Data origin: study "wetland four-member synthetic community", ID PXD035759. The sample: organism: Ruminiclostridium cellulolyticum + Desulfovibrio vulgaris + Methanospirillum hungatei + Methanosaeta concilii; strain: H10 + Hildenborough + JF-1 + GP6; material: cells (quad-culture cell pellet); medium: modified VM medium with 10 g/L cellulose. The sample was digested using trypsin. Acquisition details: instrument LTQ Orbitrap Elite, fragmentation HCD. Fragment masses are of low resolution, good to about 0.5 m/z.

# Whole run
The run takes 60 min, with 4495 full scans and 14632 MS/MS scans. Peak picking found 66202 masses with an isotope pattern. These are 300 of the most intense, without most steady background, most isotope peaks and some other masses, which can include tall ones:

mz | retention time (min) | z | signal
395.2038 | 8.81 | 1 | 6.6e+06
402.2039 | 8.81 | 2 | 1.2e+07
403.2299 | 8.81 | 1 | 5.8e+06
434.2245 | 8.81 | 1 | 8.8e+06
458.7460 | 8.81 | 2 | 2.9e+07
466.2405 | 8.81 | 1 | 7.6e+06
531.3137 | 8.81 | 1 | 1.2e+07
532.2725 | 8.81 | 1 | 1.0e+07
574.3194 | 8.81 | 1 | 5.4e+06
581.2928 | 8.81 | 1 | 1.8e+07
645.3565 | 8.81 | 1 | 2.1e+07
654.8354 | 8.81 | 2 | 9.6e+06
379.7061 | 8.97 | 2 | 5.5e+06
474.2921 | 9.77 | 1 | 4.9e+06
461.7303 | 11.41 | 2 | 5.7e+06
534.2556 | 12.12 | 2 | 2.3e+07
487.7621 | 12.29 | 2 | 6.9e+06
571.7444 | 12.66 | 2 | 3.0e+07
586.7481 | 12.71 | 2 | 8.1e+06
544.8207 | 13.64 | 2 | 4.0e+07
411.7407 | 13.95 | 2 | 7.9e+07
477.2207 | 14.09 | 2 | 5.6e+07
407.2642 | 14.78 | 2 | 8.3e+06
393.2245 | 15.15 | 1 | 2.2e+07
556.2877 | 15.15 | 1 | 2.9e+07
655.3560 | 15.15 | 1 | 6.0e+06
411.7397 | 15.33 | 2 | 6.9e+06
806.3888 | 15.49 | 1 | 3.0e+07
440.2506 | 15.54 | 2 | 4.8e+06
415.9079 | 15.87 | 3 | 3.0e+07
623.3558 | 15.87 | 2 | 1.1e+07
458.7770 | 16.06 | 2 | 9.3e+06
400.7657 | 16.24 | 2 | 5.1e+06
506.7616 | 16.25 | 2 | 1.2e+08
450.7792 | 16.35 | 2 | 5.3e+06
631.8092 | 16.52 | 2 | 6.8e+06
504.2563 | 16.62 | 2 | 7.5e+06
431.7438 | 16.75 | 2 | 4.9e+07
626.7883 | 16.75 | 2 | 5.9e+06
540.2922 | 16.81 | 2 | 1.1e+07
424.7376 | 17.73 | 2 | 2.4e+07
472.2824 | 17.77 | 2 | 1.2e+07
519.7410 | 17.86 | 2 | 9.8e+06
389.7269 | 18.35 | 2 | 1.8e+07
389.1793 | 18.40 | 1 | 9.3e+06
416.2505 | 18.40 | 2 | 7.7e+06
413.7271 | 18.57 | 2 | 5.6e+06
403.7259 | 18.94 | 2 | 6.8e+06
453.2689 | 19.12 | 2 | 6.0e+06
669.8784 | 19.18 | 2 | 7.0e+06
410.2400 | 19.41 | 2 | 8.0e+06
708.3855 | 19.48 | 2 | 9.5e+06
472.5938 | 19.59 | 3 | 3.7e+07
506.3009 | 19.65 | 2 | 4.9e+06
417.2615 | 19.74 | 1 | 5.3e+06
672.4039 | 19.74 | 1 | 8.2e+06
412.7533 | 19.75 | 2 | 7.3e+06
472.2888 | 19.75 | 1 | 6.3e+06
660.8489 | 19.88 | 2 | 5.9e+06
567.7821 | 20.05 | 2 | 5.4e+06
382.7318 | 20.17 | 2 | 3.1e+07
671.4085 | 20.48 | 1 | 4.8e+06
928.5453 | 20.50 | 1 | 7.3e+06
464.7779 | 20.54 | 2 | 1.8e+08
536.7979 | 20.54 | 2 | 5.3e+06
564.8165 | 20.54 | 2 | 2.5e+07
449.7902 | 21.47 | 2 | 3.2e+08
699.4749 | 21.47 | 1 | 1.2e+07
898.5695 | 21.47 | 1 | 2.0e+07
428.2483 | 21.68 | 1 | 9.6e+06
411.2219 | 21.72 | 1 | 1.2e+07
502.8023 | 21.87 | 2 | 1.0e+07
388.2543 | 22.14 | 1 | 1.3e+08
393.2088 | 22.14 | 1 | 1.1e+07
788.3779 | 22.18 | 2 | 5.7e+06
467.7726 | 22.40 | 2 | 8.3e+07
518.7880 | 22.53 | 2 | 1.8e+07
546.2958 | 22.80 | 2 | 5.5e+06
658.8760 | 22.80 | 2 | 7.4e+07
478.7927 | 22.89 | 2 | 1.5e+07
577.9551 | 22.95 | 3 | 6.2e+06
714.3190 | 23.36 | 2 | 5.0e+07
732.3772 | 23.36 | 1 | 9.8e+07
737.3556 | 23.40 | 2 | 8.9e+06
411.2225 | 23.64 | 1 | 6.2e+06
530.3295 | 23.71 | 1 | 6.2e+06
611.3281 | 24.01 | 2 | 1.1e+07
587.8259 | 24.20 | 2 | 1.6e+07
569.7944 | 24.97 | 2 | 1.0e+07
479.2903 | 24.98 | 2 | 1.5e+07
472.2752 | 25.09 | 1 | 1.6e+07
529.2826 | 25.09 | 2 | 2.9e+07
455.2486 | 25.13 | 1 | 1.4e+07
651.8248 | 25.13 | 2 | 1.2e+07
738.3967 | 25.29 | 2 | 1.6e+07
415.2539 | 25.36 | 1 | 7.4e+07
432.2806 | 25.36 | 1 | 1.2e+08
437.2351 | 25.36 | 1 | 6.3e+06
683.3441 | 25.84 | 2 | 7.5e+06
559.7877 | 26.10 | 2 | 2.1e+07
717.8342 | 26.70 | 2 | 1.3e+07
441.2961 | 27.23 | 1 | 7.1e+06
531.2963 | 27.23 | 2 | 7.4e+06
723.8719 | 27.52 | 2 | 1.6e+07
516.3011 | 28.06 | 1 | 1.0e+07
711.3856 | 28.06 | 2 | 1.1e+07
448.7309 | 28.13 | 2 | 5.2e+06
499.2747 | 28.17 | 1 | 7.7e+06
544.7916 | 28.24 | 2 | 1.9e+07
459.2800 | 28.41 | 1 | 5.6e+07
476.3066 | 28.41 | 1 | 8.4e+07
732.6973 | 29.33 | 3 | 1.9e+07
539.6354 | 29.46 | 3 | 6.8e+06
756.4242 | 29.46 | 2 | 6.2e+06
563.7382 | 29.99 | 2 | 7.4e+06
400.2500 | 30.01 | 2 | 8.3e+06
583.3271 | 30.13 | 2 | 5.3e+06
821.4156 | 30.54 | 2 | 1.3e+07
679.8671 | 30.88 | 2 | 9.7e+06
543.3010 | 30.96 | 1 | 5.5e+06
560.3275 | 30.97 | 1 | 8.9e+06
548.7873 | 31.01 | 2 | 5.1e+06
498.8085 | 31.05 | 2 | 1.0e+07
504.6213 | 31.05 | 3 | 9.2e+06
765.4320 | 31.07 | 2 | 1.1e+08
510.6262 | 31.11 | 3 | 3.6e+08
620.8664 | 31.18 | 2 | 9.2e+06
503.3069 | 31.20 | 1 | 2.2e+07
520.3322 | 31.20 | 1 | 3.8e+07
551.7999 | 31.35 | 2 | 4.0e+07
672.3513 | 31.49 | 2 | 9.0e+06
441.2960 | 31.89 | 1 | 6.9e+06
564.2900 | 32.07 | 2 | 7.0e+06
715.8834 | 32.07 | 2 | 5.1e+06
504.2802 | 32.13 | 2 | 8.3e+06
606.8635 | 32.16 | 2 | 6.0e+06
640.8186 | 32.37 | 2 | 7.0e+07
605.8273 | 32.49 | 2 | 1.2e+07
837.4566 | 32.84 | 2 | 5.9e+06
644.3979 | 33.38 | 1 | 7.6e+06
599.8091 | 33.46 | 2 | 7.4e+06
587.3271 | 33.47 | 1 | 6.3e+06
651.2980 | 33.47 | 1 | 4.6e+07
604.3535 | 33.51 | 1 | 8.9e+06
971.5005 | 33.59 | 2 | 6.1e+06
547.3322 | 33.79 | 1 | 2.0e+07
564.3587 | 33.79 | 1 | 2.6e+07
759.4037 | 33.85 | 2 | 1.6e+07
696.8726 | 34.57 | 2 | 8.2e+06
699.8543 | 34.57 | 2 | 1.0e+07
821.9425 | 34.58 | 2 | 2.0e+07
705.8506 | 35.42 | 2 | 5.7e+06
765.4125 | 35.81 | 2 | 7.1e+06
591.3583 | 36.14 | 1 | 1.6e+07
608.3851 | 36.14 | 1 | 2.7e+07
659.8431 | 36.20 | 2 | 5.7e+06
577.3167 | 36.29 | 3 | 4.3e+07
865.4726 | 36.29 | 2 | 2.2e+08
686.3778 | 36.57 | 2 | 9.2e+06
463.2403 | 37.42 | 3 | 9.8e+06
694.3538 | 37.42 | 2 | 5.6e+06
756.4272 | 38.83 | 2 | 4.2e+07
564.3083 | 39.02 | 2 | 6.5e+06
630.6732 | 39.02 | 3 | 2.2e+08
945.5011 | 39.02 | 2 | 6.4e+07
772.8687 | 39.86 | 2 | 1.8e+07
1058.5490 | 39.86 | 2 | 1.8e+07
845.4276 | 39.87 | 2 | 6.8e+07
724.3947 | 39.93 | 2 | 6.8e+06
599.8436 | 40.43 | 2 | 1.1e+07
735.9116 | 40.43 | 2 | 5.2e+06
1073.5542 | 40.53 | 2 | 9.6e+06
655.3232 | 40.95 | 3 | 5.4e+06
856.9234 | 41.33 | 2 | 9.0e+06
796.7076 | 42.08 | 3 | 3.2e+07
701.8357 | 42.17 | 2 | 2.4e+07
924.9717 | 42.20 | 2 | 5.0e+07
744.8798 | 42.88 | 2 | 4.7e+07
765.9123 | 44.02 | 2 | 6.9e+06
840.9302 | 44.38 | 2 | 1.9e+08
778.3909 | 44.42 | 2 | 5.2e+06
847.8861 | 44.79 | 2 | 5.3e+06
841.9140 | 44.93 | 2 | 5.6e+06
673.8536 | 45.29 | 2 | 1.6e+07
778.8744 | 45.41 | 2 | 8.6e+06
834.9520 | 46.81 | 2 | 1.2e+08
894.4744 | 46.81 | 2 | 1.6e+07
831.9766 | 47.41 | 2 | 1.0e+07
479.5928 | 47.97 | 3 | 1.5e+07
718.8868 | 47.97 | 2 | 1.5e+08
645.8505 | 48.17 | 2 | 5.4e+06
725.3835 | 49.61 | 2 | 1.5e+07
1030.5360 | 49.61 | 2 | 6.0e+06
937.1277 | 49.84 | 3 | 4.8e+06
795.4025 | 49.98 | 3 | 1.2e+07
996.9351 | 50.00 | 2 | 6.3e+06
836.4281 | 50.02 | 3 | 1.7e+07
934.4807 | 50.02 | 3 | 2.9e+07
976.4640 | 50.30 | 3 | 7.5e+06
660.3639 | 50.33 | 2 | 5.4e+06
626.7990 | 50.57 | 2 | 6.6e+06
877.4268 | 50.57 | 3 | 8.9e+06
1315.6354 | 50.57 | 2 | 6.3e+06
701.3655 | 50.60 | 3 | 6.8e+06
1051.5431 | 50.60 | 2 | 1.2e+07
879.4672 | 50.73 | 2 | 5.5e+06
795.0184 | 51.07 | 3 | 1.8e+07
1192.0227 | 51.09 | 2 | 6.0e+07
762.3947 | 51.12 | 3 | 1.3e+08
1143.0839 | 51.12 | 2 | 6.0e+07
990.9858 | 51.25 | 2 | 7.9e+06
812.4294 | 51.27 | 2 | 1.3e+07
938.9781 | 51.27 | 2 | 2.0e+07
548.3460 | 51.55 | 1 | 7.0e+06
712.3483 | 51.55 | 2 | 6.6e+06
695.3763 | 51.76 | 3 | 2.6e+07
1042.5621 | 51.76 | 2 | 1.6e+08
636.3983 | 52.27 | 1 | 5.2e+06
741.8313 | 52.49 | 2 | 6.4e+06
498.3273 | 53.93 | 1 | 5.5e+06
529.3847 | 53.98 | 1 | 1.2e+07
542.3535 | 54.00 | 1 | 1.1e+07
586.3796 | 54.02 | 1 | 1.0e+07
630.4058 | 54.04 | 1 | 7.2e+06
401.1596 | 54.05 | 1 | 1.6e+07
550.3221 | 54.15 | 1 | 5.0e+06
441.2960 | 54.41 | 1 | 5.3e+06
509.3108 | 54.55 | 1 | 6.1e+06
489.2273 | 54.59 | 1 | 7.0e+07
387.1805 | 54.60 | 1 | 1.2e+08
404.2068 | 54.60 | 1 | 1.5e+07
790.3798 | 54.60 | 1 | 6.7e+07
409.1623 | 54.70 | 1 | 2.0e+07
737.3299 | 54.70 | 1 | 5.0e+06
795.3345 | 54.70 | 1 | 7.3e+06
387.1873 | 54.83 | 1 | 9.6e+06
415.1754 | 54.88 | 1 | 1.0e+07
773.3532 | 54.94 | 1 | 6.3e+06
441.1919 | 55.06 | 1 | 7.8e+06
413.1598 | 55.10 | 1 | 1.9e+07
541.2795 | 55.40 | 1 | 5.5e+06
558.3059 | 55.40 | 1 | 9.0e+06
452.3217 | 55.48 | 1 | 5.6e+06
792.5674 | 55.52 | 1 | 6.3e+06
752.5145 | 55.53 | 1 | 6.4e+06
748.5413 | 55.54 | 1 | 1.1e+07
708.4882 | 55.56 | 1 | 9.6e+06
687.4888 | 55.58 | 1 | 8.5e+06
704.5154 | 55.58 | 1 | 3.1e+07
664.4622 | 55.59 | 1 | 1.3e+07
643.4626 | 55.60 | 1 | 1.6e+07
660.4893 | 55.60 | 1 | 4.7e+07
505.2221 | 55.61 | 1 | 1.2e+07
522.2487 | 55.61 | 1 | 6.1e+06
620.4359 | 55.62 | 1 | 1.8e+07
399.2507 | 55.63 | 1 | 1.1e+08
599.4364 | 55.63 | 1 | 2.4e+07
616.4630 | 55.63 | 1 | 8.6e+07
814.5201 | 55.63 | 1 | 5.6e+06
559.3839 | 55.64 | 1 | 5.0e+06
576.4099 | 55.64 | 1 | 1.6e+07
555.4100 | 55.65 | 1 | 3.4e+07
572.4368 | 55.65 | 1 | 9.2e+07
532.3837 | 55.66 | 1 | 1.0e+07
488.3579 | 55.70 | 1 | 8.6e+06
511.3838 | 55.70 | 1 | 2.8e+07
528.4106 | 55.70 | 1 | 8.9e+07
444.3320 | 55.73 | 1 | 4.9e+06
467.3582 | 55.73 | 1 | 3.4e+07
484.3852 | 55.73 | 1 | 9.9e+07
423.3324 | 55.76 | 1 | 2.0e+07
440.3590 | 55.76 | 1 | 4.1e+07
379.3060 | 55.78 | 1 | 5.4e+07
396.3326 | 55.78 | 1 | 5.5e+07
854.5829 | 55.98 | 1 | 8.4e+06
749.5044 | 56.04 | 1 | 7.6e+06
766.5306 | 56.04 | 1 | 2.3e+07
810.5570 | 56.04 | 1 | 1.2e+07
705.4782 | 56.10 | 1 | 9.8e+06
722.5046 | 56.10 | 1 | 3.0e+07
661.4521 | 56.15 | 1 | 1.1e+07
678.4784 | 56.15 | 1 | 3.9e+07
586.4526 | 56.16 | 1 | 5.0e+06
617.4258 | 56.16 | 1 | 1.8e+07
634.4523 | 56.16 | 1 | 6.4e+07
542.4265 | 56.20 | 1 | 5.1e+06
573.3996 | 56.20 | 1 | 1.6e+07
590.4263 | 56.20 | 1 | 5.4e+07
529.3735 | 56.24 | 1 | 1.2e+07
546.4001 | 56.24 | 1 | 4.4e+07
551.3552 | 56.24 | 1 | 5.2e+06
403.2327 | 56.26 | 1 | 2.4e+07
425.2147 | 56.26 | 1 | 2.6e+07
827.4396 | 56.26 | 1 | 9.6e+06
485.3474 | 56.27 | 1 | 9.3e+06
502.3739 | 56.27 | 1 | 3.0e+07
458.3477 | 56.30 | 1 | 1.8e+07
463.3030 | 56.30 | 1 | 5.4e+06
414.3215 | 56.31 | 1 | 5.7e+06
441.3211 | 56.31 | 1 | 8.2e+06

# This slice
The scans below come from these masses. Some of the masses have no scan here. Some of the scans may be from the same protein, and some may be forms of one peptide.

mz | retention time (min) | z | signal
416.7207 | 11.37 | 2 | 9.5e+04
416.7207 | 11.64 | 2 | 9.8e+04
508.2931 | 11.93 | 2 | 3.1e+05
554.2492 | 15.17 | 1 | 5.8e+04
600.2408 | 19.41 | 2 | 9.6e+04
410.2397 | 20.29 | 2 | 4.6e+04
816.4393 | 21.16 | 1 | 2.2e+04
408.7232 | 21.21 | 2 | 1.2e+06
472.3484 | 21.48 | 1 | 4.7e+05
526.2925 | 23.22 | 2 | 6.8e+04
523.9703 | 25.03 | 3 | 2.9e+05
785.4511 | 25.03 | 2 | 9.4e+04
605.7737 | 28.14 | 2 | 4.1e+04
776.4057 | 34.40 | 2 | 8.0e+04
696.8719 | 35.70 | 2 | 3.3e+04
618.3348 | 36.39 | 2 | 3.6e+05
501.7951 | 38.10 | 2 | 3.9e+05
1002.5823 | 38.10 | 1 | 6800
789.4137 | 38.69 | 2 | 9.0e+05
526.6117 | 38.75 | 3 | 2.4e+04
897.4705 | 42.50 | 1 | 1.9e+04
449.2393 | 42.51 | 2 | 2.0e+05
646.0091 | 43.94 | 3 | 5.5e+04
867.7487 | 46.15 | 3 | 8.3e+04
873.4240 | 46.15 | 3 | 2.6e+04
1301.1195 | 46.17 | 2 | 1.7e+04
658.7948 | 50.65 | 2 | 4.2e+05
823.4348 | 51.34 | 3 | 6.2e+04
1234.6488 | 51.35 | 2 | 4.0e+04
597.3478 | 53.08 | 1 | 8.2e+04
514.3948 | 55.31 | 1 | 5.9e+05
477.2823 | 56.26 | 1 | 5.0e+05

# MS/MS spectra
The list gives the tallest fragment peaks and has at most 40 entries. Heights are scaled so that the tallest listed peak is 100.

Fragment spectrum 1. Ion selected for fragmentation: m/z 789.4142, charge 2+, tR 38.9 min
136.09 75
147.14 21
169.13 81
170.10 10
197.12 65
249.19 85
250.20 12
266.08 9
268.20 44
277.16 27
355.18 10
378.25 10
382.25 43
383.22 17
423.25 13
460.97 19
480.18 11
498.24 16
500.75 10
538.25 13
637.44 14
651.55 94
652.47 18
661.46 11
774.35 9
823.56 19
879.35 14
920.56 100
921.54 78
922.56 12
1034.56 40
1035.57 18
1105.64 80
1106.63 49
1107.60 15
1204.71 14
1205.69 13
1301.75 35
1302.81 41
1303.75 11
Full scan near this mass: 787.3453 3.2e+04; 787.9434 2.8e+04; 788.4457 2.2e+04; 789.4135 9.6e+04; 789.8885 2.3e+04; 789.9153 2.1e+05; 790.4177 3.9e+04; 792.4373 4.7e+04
Interpretation: YLPVANPGEVDYIK
Reliability: 99%
Peaks accounted for: 920.56 (y8); 651.55 (y12(2+)); 249.19 (a2); 1105.64 (y10); 1106.63 (y10+i); 1034.56 (y9); 1301.75 (y12); 277.16 (b2); 147.14 (y1); 823.56 (y7); 460.97 (y8(2+)); 1035.57 (y9+i); 637.44 (y5); 1204.71 (y11); 423.25 (y3); 1205.69 (y11+i); 538.25 (y4)

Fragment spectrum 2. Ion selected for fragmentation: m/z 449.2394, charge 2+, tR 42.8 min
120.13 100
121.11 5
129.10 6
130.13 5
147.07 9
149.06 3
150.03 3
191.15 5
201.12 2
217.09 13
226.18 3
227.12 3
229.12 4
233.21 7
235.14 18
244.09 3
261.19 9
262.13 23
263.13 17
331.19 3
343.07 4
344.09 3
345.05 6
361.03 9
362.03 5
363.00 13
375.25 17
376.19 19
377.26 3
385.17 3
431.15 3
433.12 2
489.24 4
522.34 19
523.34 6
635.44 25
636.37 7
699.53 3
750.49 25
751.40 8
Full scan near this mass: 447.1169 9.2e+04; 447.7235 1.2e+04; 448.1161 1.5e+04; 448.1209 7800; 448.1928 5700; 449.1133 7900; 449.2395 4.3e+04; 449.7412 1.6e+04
Interpretation: FDLFLDK
Reliability: 99%
Peaks accounted for: 750.49 (y6); 635.44 (y5); 262.13 (y2); 376.19 (b3); 522.34 (y4); 235.14 (a2); 263.13 (b2); 375.25 (y3); 147.07 (y1); 751.40 (b6); 636.37 (b5); 129.10 (y1-H2O); 244.09 (y2-H2O); 377.26 (b3+i)

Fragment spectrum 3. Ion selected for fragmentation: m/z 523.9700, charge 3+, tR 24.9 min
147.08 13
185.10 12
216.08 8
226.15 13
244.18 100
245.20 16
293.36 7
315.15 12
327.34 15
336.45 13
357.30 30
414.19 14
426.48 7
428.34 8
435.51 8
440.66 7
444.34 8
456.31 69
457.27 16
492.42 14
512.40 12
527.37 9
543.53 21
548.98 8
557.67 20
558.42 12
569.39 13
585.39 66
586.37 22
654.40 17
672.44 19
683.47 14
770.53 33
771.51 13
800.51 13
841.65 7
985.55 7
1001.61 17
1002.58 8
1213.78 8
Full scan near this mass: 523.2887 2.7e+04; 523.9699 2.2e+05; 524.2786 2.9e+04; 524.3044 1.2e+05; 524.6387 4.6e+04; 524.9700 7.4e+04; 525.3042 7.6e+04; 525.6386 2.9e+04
Interpretation: RVTVESQSNIVIPK
Reliability: 99%
Peaks accounted for: 244.18 (y2); 456.31 (b4 or y4); 585.39 (b5); 770.53 (y7); 357.30 (y3 or b3); 586.37 (b5+i); 557.67 (y10(2+) or b10(2+)); 672.44 (b6); 654.40 (b6-H2O); 1001.61 (b9); 492.42 (b9-H2O(2+)); 683.47 (y6); 226.15 (y2-H2O); 800.51 (b7); 147.08 (y1); 569.39 (y5); 771.51 (y7+i); 1002.58 (b9+i); 444.34 (b8(2+)); 428.34 (a4); 435.51 (b8-H2O(2+)); 985.55 (y9); 293.36 (b5(2+))

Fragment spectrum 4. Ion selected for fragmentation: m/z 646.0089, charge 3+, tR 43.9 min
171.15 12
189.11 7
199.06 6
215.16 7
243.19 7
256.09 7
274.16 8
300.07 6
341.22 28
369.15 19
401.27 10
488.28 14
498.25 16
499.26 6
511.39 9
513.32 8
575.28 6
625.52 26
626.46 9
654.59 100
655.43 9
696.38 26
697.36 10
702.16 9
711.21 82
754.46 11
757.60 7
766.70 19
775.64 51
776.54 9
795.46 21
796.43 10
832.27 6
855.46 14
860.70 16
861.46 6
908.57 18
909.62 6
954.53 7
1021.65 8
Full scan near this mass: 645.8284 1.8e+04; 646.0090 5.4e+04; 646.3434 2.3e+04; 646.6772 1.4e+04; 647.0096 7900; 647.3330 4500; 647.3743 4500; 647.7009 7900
Interpretation: ESGLEIGTQLLVAHSPER
Reliability: 99%
Peaks accounted for: 654.59 (y12(2+)); 711.21 (y13(2+)); 775.64 (y14(2+)); 341.22 (y9(3+)); 696.38 (y6); 795.46 (y7); 766.70 (y14-H2O(2+)); 369.15 (b4-H2O); 908.57 (y8); 498.25 (b5-H2O); 860.70 (y16(2+)); 488.28 (y4); 401.27 (y3); 697.36 (y6+i); 796.43 (y7+i); 511.39 (y9(2+)); 702.16 (y13-H2O(2+)); 1021.65 (y9); 274.16 (b3); 256.09 (b3-H2O); 189.11 (a2); 199.06 (b2-H2O); 499.26 (b5-H2O+i); 575.28 (y10(2+)); 832.27 (y15(2+)); 909.62 (y8+i)

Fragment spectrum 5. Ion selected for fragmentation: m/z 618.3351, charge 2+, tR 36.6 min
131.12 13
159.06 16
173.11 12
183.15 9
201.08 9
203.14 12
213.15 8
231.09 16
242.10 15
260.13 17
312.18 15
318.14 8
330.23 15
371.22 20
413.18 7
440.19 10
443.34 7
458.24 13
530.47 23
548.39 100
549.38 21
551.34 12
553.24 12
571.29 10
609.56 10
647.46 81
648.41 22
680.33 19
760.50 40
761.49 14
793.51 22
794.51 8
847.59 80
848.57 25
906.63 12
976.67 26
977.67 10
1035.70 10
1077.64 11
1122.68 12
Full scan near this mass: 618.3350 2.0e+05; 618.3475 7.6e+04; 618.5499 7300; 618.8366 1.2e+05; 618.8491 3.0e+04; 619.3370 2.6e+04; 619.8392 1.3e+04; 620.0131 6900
Interpretation: SATESIVPYLR
Reliability: 99%
Peaks accounted for: 548.39 (y4); 647.46 (y5); 847.59 (y7); 760.50 (y6); 976.67 (y8); 848.57 (y7+i); 530.47 (y9-H2O(2+) or y4-H2O); 648.41 (y5+i); 549.38 (y4+i); 371.22 (b4-H2O); 260.13 (b3); 159.06 (b2); 242.10 (b3-H2O); 761.49 (y6+i); 458.24 (b5-H2O); 131.12 (a2); 1077.64 (y9); 609.56 (p-H2O(2+)); 977.67 (y8+i); 571.29 (b6-H2O)

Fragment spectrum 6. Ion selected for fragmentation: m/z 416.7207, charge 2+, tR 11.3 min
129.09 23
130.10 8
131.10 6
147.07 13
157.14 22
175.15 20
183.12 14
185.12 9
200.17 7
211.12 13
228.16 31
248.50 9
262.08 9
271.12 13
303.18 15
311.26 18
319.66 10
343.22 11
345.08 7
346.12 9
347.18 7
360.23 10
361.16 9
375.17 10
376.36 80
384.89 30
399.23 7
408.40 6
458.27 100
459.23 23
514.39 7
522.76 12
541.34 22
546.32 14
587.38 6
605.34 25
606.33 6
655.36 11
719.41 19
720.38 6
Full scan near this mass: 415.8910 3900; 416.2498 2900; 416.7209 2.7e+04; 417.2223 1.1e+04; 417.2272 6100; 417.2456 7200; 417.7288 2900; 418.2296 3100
Interpretation: LNM[+15.9949]PSVR
Reliability: 99%
Peaks accounted for: 458.27 (y4); 228.16 (b2); 605.34 (y5); 459.23 (y4+i); 157.14 (y1-H2O); 541.34 (b5-H2O); 175.15 (y1); 719.41 (y6); 303.18 (y5(2+)); 211.12 (b2-NH3); 343.22 (y3-H2O); 360.23 (y6(2+)); 375.17 (b3); 200.17 (a2); 606.33 (y5+i); 587.38 (y5-H2O); 720.38 (y6+i)

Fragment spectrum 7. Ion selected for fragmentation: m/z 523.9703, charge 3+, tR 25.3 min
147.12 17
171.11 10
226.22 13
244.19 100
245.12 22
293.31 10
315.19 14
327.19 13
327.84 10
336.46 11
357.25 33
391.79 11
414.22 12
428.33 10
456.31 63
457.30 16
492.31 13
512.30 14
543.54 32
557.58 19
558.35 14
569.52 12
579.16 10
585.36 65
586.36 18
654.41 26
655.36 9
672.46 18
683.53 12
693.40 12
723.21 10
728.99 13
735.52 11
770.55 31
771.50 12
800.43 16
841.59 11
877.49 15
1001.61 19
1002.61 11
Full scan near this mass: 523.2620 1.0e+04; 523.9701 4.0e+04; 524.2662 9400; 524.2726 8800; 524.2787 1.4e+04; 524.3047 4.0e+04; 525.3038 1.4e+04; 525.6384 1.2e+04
The same precursor as scan 3 and at about the same time. The peaks in common include that scan's b6, b7, b9, y1, y2, y5, y6 and y7.
Interpretation: RVTVESQSNIVIPK
Reliability: 99%
Peaks accounted for: 244.19 (y2); 585.36 (b5); 456.31 (y4 or b4); 357.25 (y3 or b3); 770.55 (y7); 654.41 (b6-H2O); 1001.61 (b9); 586.36 (b5+i); 672.46 (b6); 147.12 (y1); 800.43 (b7); 492.31 (b9-H2O(2+)); 226.22 (y2-H2O); 771.50 (y7+i); 683.53 (y6); 569.52 (y5); 391.79 (b7-H2O(2+)); 1002.61 (b9+i); 428.33 (a4); 293.31 (b5(2+))

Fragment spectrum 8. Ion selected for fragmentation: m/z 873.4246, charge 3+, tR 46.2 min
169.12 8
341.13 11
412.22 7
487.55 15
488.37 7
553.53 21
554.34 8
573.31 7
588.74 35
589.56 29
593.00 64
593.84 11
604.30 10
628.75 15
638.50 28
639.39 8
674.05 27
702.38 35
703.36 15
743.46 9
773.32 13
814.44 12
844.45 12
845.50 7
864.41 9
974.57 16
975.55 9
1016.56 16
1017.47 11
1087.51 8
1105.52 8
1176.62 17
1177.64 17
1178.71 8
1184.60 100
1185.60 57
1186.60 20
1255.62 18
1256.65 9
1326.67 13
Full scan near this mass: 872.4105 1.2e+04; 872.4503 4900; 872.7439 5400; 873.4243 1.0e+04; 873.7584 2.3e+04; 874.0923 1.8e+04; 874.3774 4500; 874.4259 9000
Interpretation: FGVSAAAPMAAM[+15.9949]AVAAPAGDAAPAEEEK at M+1
Reliability: 75%
Could also be: FGVSAAAPM[+15.9949]AAMAVAAPAGDAAPAEEEK at M+1 - 15%
Peaks accounted for, taking the likeliest candidate: 1184.60 (y12); 593.00 (y12(2+)); 1185.60 (y12+i); 702.38 (y6); 1255.62 (y13); 1016.56 (y10); 974.57 (b11); 703.36 (y6+i); 773.32 (y7); 1326.67 (y14); 844.45 (y8); 814.44 (b9-H2O); 1017.47 (y10+i); 604.30 (b7); 1256.65 (y13+i); 975.55 (b11+i); 1087.51 (y11); 845.50 (y8+i)

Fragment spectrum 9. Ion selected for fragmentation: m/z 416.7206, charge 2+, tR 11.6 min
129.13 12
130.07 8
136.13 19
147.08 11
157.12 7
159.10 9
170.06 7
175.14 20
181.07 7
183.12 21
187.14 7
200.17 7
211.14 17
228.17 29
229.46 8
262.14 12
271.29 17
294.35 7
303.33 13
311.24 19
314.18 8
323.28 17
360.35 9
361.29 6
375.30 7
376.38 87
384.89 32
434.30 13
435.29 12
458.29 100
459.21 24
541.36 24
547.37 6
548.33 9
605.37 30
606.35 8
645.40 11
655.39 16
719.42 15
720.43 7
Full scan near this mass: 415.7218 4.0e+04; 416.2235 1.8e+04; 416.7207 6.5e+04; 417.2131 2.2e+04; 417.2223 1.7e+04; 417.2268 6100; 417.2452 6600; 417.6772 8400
Same precursor as scan 6 and at about the same time. Shared peaks include that scan's b2, b3, y1, y4, y5, y5(2+), y6 and y6(2+).
Interpretation: LNM[+15.9949]PSVR
Reliability: 98%
Peaks accounted for: 458.29 (y4); 605.37 (y5); 228.17 (b2); 459.21 (y4+i); 541.36 (b5-H2O); 175.14 (y1); 211.14 (b2-NH3); 719.42 (y6); 303.33 (y5(2+)); 360.35 (y6(2+)); 606.35 (y5+i); 157.12 (y1-H2O); 294.35 (y5-H2O(2+)); 720.43 (y6+i); 375.30 (b3); 200.17 (a2); 361.29 (y3)

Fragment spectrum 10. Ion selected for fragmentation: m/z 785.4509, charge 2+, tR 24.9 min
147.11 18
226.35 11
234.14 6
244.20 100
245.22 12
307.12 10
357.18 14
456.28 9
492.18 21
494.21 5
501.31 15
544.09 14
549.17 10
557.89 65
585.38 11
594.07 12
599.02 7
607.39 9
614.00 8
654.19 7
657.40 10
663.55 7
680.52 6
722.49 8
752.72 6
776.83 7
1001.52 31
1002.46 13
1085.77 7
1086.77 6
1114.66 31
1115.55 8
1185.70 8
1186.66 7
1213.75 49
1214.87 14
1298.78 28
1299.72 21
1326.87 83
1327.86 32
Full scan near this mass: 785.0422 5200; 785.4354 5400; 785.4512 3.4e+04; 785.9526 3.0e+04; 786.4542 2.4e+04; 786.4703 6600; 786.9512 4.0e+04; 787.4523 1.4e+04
The same neutral mass as scan 3, in a different charge state and at about the same time. Shared peaks include that scan's b5, b9, y1 and y2.
Interpretation: RVTVESQSNIVIPK
Reliability: 99%
Peaks accounted for: 244.20 (y2); 1326.87 (b12); 557.89 (y10(2+) or b10(2+)); 1213.75 (y11); 1327.86 (b12+i); 1001.52 (b9); 1114.66 (y10); 1298.78 (a12); 147.11 (y1); 501.31 (b9(2+)); 1214.87 (y11+i); 357.18 (b3 or y3); 1002.46 (b9+i); 585.38 (b5); 456.28 (b4 or y4); 607.39 (y11(2+) or b11(2+)); 1185.70 (a11); 1115.55 (y10+i)

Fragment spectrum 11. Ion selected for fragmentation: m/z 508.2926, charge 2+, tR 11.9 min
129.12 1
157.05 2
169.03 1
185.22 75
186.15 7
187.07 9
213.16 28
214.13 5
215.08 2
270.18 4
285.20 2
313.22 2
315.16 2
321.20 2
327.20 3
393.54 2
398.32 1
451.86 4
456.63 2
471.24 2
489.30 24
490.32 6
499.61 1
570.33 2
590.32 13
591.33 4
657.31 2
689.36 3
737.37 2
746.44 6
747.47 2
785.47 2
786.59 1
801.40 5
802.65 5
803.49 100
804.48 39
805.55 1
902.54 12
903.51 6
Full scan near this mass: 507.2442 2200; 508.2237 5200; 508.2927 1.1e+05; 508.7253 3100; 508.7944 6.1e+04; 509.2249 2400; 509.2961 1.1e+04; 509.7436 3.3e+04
Interpretation: IVGGVTPASSK
Reliability: 99%
Peaks accounted for: 803.49 (y9); 185.22 (a2); 804.48 (y9+i); 213.16 (b2); 489.30 (y5); 590.32 (y6); 902.54 (y10); 746.44 (y8); 490.32 (y5+i); 903.51 (y10+i); 270.18 (b3); 591.33 (y6+i); 451.86 (y10(2+)); 689.36 (y7); 327.20 (b4); 321.20 (y3); 785.47 (y9-H2O); 747.47 (y8+i); 471.24 (y5-H2O); 129.12 (y1-H2O); 786.59 (y9-H2O+i)

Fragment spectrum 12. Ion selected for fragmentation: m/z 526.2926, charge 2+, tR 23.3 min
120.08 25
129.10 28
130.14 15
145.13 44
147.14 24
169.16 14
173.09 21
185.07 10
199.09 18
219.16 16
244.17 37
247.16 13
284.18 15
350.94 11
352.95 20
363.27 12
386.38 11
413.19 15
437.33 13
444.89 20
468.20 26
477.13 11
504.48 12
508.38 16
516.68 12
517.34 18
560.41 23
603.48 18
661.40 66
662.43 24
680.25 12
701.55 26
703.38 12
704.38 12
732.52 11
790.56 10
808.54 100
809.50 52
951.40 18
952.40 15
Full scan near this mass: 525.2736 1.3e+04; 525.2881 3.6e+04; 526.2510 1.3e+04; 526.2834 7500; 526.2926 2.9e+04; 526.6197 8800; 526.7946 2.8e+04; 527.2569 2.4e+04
Interpretation: SGVFTTNVVK
Reliability: 99%
Peaks accounted for: 808.54 (y7); 661.40 (y6); 809.50 (y7+i); 145.13 (b2); 244.17 (b3); 129.10 (y1-H2O); 120.08 (imm F); 662.43 (y6+i); 147.14 (y1); 560.41 (y5); 517.34 (p-H2O(2+)); 363.27 (a4)

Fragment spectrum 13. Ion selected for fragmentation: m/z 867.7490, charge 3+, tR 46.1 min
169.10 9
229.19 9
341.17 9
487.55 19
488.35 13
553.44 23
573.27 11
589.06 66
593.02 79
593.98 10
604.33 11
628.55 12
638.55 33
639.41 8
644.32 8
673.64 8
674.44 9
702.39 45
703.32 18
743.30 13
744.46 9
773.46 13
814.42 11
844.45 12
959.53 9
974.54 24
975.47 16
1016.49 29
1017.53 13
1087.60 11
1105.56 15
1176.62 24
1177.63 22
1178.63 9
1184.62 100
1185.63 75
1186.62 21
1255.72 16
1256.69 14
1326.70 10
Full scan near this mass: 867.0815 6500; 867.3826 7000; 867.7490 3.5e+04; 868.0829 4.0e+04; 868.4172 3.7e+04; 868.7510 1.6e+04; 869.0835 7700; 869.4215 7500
Interpretation: FGVSAAAPMAAMAVAAPAGDAAPAEEEK
Reliability: 90%
Peaks accounted for: 1184.62 (y12); 593.02 (y12(2+)); 1185.63 (y12+i); 589.06 (b13(2+)); 702.39 (y6); 638.55 (b14(2+)); 1016.49 (y10); 974.54 (b11); 1176.62 (b13); 553.44 (b12(2+)); 1177.63 (b13+i); 703.32 (y6+i); 1255.72 (y13); 975.47 (b11+i); 1105.56 (b12); 1256.69 (y13+i); 1017.53 (y10+i); 773.46 (y7); 628.55 (y13(2+)); 844.45 (y8); 604.33 (b7); 1087.60 (y11); 814.42 (y17(2+) or b9-H2O); 1326.70 (y14); 959.53 (y9)

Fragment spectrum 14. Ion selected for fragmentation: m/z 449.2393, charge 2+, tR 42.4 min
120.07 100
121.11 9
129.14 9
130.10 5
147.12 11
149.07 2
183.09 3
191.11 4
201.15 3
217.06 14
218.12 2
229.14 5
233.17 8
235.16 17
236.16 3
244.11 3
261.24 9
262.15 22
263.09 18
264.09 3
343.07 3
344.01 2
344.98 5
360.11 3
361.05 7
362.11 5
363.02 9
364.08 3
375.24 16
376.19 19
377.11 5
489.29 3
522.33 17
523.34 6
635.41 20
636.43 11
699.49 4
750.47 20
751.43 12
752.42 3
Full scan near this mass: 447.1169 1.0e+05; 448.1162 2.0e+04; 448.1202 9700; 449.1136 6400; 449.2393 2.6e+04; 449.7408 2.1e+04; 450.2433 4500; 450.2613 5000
Same precursor as scan 2 and at about the same time. Shared peaks include that scan's b3, b6, y1, y2, y3, y4, y5 and y6.
Interpretation: FDLFLDK
Reliability: 99%
Peaks accounted for: 262.15 (y2); 750.47 (y6); 635.41 (y5); 376.19 (b3); 263.09 (b2); 522.33 (y4); 235.16 (a2); 375.24 (y3); 751.43 (b6); 147.12 (y1); 129.14 (y1-H2O); 377.11 (b3+i); 752.42 (b6+i); 244.11 (y2-H2O)

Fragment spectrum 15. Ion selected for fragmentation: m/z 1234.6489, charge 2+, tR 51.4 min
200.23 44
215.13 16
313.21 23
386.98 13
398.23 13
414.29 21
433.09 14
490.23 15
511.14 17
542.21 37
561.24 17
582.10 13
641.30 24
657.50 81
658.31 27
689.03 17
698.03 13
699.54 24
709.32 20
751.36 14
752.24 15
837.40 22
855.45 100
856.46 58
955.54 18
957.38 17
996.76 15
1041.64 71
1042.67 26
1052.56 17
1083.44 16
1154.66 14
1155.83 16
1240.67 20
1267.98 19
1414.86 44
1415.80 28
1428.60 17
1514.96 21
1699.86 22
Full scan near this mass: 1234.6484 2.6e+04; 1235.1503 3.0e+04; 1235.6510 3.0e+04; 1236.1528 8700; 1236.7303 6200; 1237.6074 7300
Interpretation: AQLTPEEADVFIISVPTPINADK
Reliability: 99%
Peaks accounted for: 855.45 (y8); 657.50 (y6); 1041.64 (y10); 856.46 (y8+i); 1414.86 (y13); 200.23 (b2); 1415.80 (y13+i); 658.31 (y6+i); 1042.67 (y10+i); 313.21 (b3); 837.40 (y8-H2O); 1699.86 (y16); 414.29 (b4); 1514.96 (b14); 1267.98 (y12); 955.54 (b9); 511.14 (b5); 752.24 (b7-NH3); 751.36 (b7-H2O); 1154.66 (y11)

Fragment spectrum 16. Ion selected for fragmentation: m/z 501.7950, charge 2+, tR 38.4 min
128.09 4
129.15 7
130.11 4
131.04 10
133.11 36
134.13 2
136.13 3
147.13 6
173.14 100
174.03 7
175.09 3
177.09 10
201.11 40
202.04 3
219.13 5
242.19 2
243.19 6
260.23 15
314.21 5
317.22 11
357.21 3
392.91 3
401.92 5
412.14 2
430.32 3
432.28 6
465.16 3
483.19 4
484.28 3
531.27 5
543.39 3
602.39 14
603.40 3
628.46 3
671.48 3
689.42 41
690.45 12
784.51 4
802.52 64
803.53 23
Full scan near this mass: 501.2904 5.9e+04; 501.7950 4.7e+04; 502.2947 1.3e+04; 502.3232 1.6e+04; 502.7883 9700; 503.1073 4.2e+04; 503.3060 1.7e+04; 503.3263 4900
Interpretation: SILSAVDGIK
Reliability: 99%
Peaks accounted for: 173.14 (a2); 802.52 (y8); 689.42 (y7); 201.11 (b2); 803.53 (y8+i); 260.23 (y2); 602.39 (y6); 690.45 (y7+i); 317.22 (y3); 129.15 (y1-H2O); 432.28 (y4); 147.13 (y1); 243.19 (y2-NH3); 314.21 (b3); 531.27 (y5); 401.92 (y8(2+)); 784.51 (y8-H2O); 603.40 (y6+i); 543.39 (a6); 671.48 (y7-H2O); 242.19 (y2-H2O)

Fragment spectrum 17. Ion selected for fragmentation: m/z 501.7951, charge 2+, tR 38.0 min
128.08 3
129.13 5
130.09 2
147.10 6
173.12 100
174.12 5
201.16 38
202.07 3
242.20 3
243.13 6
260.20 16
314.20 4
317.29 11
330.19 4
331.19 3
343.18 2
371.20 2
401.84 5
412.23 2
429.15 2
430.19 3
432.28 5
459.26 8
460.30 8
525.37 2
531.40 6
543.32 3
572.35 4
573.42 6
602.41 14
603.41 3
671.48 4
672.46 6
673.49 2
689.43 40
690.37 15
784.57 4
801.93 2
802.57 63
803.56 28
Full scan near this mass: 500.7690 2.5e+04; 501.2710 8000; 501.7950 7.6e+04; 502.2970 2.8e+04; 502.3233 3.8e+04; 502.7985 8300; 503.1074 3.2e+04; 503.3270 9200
Same precursor as scan 16 and at about the same time. Recurring here: that scan's y2, y3, y4, y5, y6, y7, y8 and y8(2+).
Interpretation: SILSAVDGIK
Reliability: 99%
Peaks accounted for: 173.12 (a2); 802.57 (y8); 689.43 (y7); 201.16 (b2); 803.56 (y8+i); 260.20 (y2); 690.37 (y7+i); 602.41 (y6); 317.29 (y3); 147.10 (y1); 243.13 (y2-NH3); 531.40 (y5); 672.46 (y7-NH3); 401.84 (y8(2+)); 432.28 (y4); 129.13 (y1-H2O); 671.48 (y7-H2O); 314.20 (b3); 784.57 (y8-H2O); 603.41 (y6+i); 242.20 (y2-H2O); 673.49 (y7-NH3+i)

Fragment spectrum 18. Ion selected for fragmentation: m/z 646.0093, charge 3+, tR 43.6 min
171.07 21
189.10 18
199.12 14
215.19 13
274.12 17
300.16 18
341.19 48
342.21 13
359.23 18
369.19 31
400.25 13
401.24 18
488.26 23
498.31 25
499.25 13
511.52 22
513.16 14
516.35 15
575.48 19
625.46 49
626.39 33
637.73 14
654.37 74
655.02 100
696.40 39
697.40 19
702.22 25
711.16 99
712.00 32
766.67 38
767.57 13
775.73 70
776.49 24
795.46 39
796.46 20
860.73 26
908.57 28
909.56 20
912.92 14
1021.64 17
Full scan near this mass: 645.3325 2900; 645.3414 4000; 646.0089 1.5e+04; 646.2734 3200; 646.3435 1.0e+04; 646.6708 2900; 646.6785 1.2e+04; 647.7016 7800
Same precursor as scan 4 and at about the same time. The peaks in common include scan 4's y9, y9(2+), y9(3+), y10(2+), y12(2+), y13(2+), y14(2+) and y16(2+).
Interpretation: ESGLEIGTQLLVAHSPER
Reliability: 99%
Peaks accounted for: 711.16 (y13(2+)); 654.37 (y12(2+)); 775.73 (y14(2+)); 625.46 (y5); 341.19 (y9(3+)); 696.40 (y6); 795.46 (y7); 369.19 (b4-H2O); 908.57 (y8); 860.73 (y16(2+)); 498.31 (b5-H2O); 488.26 (y4); 511.52 (y9(2+)); 909.56 (y8+i); 796.46 (y7+i); 575.48 (y10(2+)); 697.40 (y6+i); 359.23 (a4); 189.10 (a2); 401.24 (y3); 274.12 (b3); 1021.64 (y9); 516.35 (b5); 199.12 (b2-H2O)

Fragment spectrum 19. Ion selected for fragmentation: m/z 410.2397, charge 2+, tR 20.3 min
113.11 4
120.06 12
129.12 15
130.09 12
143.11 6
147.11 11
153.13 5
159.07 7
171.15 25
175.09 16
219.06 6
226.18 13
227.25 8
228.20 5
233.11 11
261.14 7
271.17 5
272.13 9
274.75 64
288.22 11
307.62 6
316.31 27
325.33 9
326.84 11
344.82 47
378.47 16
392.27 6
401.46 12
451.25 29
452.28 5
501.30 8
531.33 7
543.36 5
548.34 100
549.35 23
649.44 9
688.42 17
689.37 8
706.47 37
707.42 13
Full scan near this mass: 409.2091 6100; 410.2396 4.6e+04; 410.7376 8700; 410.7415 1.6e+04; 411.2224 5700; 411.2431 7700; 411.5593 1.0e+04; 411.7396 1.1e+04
Interpretation: LGTPYIR
Reliability: 99%
Peaks accounted for: 548.34 (y4); 274.75 (y4(2+)); 344.82 (y6-H2O(2+)); 706.47 (y6); 451.25 (y3); 316.31 (y5-H2O(2+)); 171.15 (b2); 549.35 (y4+i); 688.42 (y6-H2O); 175.09 (y1); 707.42 (y6+i); 401.46 (p-H2O(2+)); 288.22 (y2); 649.44 (y5); 325.33 (y5(2+)); 272.13 (b3); 531.33 (y4-NH3); 143.11 (a2); 271.17 (y2-NH3); 153.13 (b2-H2O); 452.28 (y3+i)

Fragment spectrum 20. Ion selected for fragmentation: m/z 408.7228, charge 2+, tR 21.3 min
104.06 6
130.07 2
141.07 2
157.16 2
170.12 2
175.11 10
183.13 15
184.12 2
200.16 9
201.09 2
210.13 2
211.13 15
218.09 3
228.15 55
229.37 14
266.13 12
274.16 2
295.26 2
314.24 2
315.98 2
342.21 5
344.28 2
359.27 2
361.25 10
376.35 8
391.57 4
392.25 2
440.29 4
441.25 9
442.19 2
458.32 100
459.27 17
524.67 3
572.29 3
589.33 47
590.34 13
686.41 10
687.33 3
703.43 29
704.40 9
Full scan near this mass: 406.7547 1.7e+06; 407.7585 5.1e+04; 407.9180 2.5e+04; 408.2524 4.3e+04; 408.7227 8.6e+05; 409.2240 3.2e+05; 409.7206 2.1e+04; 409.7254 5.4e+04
Against scan 9, the neutral mass is about 16.00 Da lighter. Shared peaks include scan 9's b2, y1, y3 and y4. Moved by the same mass: that scan's y5 to 589.33, y6 to 703.43.
Interpretation: LNMPSVR
Reliability: 99%
Peaks accounted for: 458.32 (y4); 228.15 (b2); 589.33 (y5); 703.43 (y6); 459.27 (y4+i); 211.13 (b2-NH3); 590.34 (y5+i); 361.25 (y3); 175.11 (y1); 686.41 (y6-NH3); 441.25 (y4-NH3); 704.40 (y6+i); 200.16 (a2); 104.06 (imm M); 342.21 (b3-NH3); 440.29 (y4-H2O); 687.33 (y6-NH3+i); 572.29 (y5-NH3); 157.16 (y1-H2O); 442.19 (y4-NH3+i); 210.13 (b2-H2O)

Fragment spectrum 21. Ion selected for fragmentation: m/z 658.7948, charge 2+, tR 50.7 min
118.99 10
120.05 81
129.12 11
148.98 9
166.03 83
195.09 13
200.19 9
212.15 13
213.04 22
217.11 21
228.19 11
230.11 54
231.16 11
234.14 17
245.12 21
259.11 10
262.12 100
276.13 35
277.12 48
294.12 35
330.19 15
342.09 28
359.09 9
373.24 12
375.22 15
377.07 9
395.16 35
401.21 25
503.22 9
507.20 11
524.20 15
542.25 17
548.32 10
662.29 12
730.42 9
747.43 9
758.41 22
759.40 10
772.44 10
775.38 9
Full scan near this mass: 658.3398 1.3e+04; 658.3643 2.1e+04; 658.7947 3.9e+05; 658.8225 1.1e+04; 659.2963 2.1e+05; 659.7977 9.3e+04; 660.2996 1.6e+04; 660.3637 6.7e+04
Interpretation: unknown

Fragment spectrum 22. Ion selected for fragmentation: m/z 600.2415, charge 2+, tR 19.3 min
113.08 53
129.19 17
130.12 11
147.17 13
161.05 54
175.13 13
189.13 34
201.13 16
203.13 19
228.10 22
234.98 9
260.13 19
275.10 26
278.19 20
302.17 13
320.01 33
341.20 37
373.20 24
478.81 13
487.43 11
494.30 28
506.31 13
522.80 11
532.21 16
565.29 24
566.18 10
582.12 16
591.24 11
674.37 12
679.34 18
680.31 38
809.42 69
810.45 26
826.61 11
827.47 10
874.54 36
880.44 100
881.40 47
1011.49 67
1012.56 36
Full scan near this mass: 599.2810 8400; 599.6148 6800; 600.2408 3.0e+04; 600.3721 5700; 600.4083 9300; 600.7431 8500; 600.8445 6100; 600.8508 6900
Interpretation: GMMAEDASEMK
Reliability: 99%
Peaks accounted for: 880.44 (y8); 809.42 (y7); 1011.49 (y9); 161.05 (a2); 881.40 (y8+i); 680.31 (y6); 1012.56 (y9+i); 189.13 (b2); 320.01 (b3); 494.30 (y4); 810.45 (y7+i); 373.20 (b4-H2O); 565.29 (y5); 278.19 (y2); 260.13 (y2-H2O); 129.19 (y1-H2O); 302.17 (b3-H2O); 506.31 (y9(2+)); 147.17 (y1); 591.24 (p-H2O(2+)); 566.18 (y5+i)

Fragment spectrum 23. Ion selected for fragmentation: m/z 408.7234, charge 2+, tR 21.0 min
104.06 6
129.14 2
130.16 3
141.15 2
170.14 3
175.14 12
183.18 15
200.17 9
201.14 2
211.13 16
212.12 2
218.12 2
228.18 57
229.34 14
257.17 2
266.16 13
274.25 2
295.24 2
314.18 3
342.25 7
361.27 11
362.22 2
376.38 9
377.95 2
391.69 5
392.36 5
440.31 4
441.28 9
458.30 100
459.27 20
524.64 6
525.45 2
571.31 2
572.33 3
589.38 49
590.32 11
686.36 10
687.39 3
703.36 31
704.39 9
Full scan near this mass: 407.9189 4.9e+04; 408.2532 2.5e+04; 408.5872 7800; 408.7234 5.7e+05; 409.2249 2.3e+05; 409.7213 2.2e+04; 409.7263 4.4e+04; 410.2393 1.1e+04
The same precursor as scan 20 and at about the same time. The peaks in common include that scan's b2, y1, y3, y4, y5 and y6.
Interpretation: LNMPSVR
Reliability: 99%
Peaks accounted for: 458.30 (y4); 228.18 (b2); 589.38 (y5); 703.36 (y6); 459.27 (y4+i); 211.13 (b2-NH3); 175.14 (y1); 590.32 (y5+i); 361.27 (y3); 686.36 (y6-NH3); 704.39 (y6+i); 441.28 (y4-NH3); 200.17 (a2); 342.25 (b3-NH3); 104.06 (imm M); 440.31 (y4-H2O); 687.39 (y6-NH3+i); 572.33 (y5-NH3); 295.24 (y5(2+)); 274.25 (y2); 257.17 (y2-NH3); 362.22 (y3+i); 571.31 (y5-H2O)

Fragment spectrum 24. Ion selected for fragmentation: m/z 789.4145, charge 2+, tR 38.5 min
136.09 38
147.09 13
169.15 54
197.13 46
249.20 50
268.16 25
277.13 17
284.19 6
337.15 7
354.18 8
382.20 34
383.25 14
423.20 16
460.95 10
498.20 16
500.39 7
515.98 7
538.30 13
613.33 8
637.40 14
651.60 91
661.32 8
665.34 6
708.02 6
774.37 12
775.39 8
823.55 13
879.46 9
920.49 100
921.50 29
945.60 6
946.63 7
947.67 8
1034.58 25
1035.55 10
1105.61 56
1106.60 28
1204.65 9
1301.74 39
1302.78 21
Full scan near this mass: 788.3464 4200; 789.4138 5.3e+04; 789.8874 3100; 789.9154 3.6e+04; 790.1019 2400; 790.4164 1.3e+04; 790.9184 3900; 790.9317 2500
Same precursor as scan 1 and at about the same time. The peaks in common include scan 1's y7, y8, y8(2+), y9, y10, y11, y12 and y12(2+).
Interpretation: YLPVANPGEVDYIK
Reliability: 99%
Peaks accounted for: 920.49 (y8); 651.60 (y12(2+)); 1105.61 (y10); 249.20 (a2); 1301.74 (y12); 921.50 (y8+i); 1106.60 (y10+i); 1034.58 (y9); 1302.78 (y12+i); 277.13 (b2); 423.20 (y3); 637.40 (y5); 538.30 (y4); 147.09 (y1); 823.55 (y7); 460.95 (y8(2+)); 1035.55 (y9+i); 1204.65 (y11); 708.02 (y13(2+))

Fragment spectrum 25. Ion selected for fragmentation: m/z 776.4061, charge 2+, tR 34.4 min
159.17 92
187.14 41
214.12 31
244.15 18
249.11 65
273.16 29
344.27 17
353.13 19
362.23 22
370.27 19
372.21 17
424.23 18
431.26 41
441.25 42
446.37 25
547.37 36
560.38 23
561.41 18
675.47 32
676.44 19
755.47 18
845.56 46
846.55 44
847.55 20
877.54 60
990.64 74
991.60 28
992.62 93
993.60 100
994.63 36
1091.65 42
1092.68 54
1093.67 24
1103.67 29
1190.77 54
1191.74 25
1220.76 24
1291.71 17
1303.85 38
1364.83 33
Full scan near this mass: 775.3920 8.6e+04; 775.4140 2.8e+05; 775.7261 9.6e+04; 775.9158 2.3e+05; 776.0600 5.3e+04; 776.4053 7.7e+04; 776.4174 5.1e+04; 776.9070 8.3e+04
Interpretation: TM[+15.9949]ISIITTDANISR
Reliability: 99%
Peaks accounted for: 992.62 (b9); 990.64 (y9); 249.11 (b2); 877.54 (y8); 1190.77 (y11); 431.26 (b4-H2O); 1303.85 (y12); 675.47 (y6 or b6); 1103.67 (y10); 991.60 (y9+i); 1191.74 (y11+i); 560.38 (y5); 362.23 (b3); 244.15 (y2-H2O); 344.27 (b3-H2O)

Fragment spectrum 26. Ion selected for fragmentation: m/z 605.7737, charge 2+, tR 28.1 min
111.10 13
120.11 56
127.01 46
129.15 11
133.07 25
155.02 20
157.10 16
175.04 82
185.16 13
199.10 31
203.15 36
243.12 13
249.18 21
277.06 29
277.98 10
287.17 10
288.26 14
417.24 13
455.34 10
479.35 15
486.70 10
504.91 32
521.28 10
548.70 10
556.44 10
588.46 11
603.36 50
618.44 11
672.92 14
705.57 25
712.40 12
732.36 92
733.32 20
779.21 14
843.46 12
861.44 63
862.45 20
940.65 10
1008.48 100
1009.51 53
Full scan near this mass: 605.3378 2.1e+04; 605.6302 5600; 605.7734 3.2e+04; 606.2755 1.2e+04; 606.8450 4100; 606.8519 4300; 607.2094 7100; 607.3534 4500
Interpretation: AMFEEGEELR
Reliability: 99%
Peaks accounted for: 1008.48 (y8); 732.36 (y6); 175.04 (a2 or y1); 861.44 (y7); 120.11 (imm F); 1009.51 (y8+i); 603.36 (y5); 203.15 (b2); 504.91 (y8(2+)); 733.32 (y6+i); 862.45 (y7+i); 157.10 (y1-H2O); 479.35 (b4); 288.26 (y2); 185.16 (b2-H2O); 417.24 (y3); 843.46 (y7-H2O)

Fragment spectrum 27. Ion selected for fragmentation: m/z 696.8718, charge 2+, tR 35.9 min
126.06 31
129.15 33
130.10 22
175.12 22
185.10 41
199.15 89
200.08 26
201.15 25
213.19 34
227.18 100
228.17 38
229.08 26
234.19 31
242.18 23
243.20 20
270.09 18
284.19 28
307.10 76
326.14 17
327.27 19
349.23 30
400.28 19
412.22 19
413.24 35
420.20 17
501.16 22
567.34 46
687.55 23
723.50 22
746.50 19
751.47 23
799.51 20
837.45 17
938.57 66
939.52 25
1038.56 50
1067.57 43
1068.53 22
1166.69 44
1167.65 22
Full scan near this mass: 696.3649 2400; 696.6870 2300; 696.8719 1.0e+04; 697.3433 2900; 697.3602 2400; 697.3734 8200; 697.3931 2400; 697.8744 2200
Interpretation: LLVETNGVFADSK
Reliability: 99%
Peaks accounted for: 227.18 (b2); 199.15 (a2); 938.57 (y9); 567.34 (y5); 1166.69 (y11); 1067.57 (y10); 129.15 (y1-H2O); 234.19 (y2); 349.23 (y3); 939.52 (y9+i); 1167.65 (y11+i); 1068.53 (y10+i); 723.50 (y7); 420.20 (y4); 837.45 (y8)

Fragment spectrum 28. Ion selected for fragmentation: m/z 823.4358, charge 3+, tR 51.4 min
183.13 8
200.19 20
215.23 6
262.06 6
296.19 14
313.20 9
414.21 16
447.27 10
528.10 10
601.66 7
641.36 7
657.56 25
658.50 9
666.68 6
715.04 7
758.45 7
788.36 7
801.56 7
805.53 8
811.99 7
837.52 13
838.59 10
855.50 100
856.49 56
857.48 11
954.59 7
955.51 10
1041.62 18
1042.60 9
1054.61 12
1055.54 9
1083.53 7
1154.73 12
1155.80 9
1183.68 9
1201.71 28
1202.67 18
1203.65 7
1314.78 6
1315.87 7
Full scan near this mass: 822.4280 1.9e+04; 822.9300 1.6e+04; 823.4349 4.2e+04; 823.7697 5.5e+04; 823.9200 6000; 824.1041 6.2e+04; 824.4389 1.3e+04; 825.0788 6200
Same neutral mass as scan 15, at another charge and at about the same time. Recurring here: that scan's b2, b3, b4, b9, y6, y8, y10 and y11.
Interpretation: AQLTPEEADVFIISVPTPINADK
Reliability: 99%
Peaks accounted for: 855.50 (y8); 856.49 (y8+i); 1201.71 (b11); 657.56 (y6); 200.19 (b2); 1202.67 (b11+i); 1041.62 (y10); 414.21 (b4); 296.19 (b3-NH3); 837.52 (y8-H2O); 1154.73 (y11); 1054.61 (b10); 955.51 (b9); 528.10 (b10(2+)); 447.27 (y4); 1042.60 (y10+i); 313.20 (b3); 1055.54 (b10+i); 658.50 (y6+i); 1155.80 (y11+i); 1183.68 (b11-H2O); 183.13 (b2-NH3); 601.66 (b11(2+)); 954.59 (y9); 758.45 (y7); 1314.78 (b12); 262.06 (y2)

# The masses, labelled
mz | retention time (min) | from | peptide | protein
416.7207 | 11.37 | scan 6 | LNM[+15.9949]PSVR | argJ
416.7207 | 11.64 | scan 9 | LNM[+15.9949]PSVR | argJ
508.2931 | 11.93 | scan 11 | IVGGVTPASSK | Nucleotide sugar dehydrogenase (B8I8C3)
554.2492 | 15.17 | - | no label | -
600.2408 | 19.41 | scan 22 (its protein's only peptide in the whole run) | GMMAEDASEMK | Xylose isomerase domain protein TIM barrel (B8I3D0) (rests on one peptide)
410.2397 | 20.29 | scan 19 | LGTPYIR | Xylose isomerase domain protein TIM barrel (B8I6J0)
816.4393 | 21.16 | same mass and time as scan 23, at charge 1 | LNMPSVR | argJ
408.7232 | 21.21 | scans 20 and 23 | LNMPSVR | argJ
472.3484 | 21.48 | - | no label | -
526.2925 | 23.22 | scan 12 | SGVFTTNVVK | argJ
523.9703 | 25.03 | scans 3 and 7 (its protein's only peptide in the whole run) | RVTVESQSNIVIPK | Division initiation protein (B8I726) (rests on one peptide)
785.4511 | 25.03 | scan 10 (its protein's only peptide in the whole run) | RVTVESQSNIVIPK | Division initiation protein (B8I726) (rests on one peptide)
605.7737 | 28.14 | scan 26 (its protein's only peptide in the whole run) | AMFEEGEELR | Aminotransferase class I and II (B8I3H0) (rests on one peptide)
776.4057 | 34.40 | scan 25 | TM[+15.9949]ISIITTDANISR | argJ
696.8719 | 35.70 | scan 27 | LLVETNGVFADSK | Xylose isomerase domain protein TIM barrel (B8I6J0)
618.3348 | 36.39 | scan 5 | SATESIVPYLR | Nucleotide sugar dehydrogenase (B8I8C3)
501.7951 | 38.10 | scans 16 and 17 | SILSAVDGIK | Nucleotide sugar dehydrogenase (B8I8C3)
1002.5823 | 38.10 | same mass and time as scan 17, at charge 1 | SILSAVDGIK | Nucleotide sugar dehydrogenase (B8I8C3)
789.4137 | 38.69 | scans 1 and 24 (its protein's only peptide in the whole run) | YLPVANPGEVDYIK | Signal peptidase I (B8I7T7) (rests on one peptide)
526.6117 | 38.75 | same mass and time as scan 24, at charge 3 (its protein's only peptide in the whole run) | YLPVANPGEVDYIK | Signal peptidase I (B8I7T7) (rests on one peptide)
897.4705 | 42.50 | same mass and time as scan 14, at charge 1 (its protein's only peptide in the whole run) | FDLFLDK | Carbohydrate-binding, CenC-like protein (B8I8M0) (rests on one peptide)
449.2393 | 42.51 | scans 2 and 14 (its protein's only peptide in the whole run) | FDLFLDK | Carbohydrate-binding, CenC-like protein (B8I8M0) (rests on one peptide)
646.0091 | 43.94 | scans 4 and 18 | ESGLEIGTQLLVAHSPER | Nucleotide sugar dehydrogenase (B8I8C3)
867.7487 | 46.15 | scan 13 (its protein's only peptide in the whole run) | FGVSAAAPMAAMAVAAPAGDAAPAEEEK | rplL (rests on one peptide)
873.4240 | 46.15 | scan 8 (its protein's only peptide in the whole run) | FGVSAAAPMAAM[+15.9949]AVAAPAGDAAPAEEEK at M+1 (site uncertain) | rplL (rests on one peptide)
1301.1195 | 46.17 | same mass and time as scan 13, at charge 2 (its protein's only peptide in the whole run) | FGVSAAAPMAAMAVAAPAGDAAPAEEEK | rplL (rests on one peptide)
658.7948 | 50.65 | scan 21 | no label | -
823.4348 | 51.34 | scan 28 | AQLTPEEADVFIISVPTPINADK | Nucleotide sugar dehydrogenase (B8I8C3)
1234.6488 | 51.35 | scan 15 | AQLTPEEADVFIISVPTPINADK | Nucleotide sugar dehydrogenase (B8I8C3)
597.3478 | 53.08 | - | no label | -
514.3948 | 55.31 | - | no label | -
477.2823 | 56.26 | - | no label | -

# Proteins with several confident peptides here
- Scans 4, 5, 11, 15, 16, 17, 18 and 28: 5 peptides of Nucleotide sugar dehydrogenase (Ccel_2929, B8I8C3). These scans cover residues 73-95, 104-114, 140-157, 173-183 and 302-311 of its 424 residues.
- Scans 6, 9, 12, 20, 23 and 25: 3 peptides of Arginine biosynthesis bifunctional protein ArgJ (argJ, B8I410). These scans cover residues 43-52, 120-126 and 187-200 of its 400 residues.
- Scans 19 and 27: 2 peptides of Xylose isomerase domain protein TIM barrel (Ccel_0500, B8I6J0). These scans cover residues 98-104 and 139-151 of its 266 residues.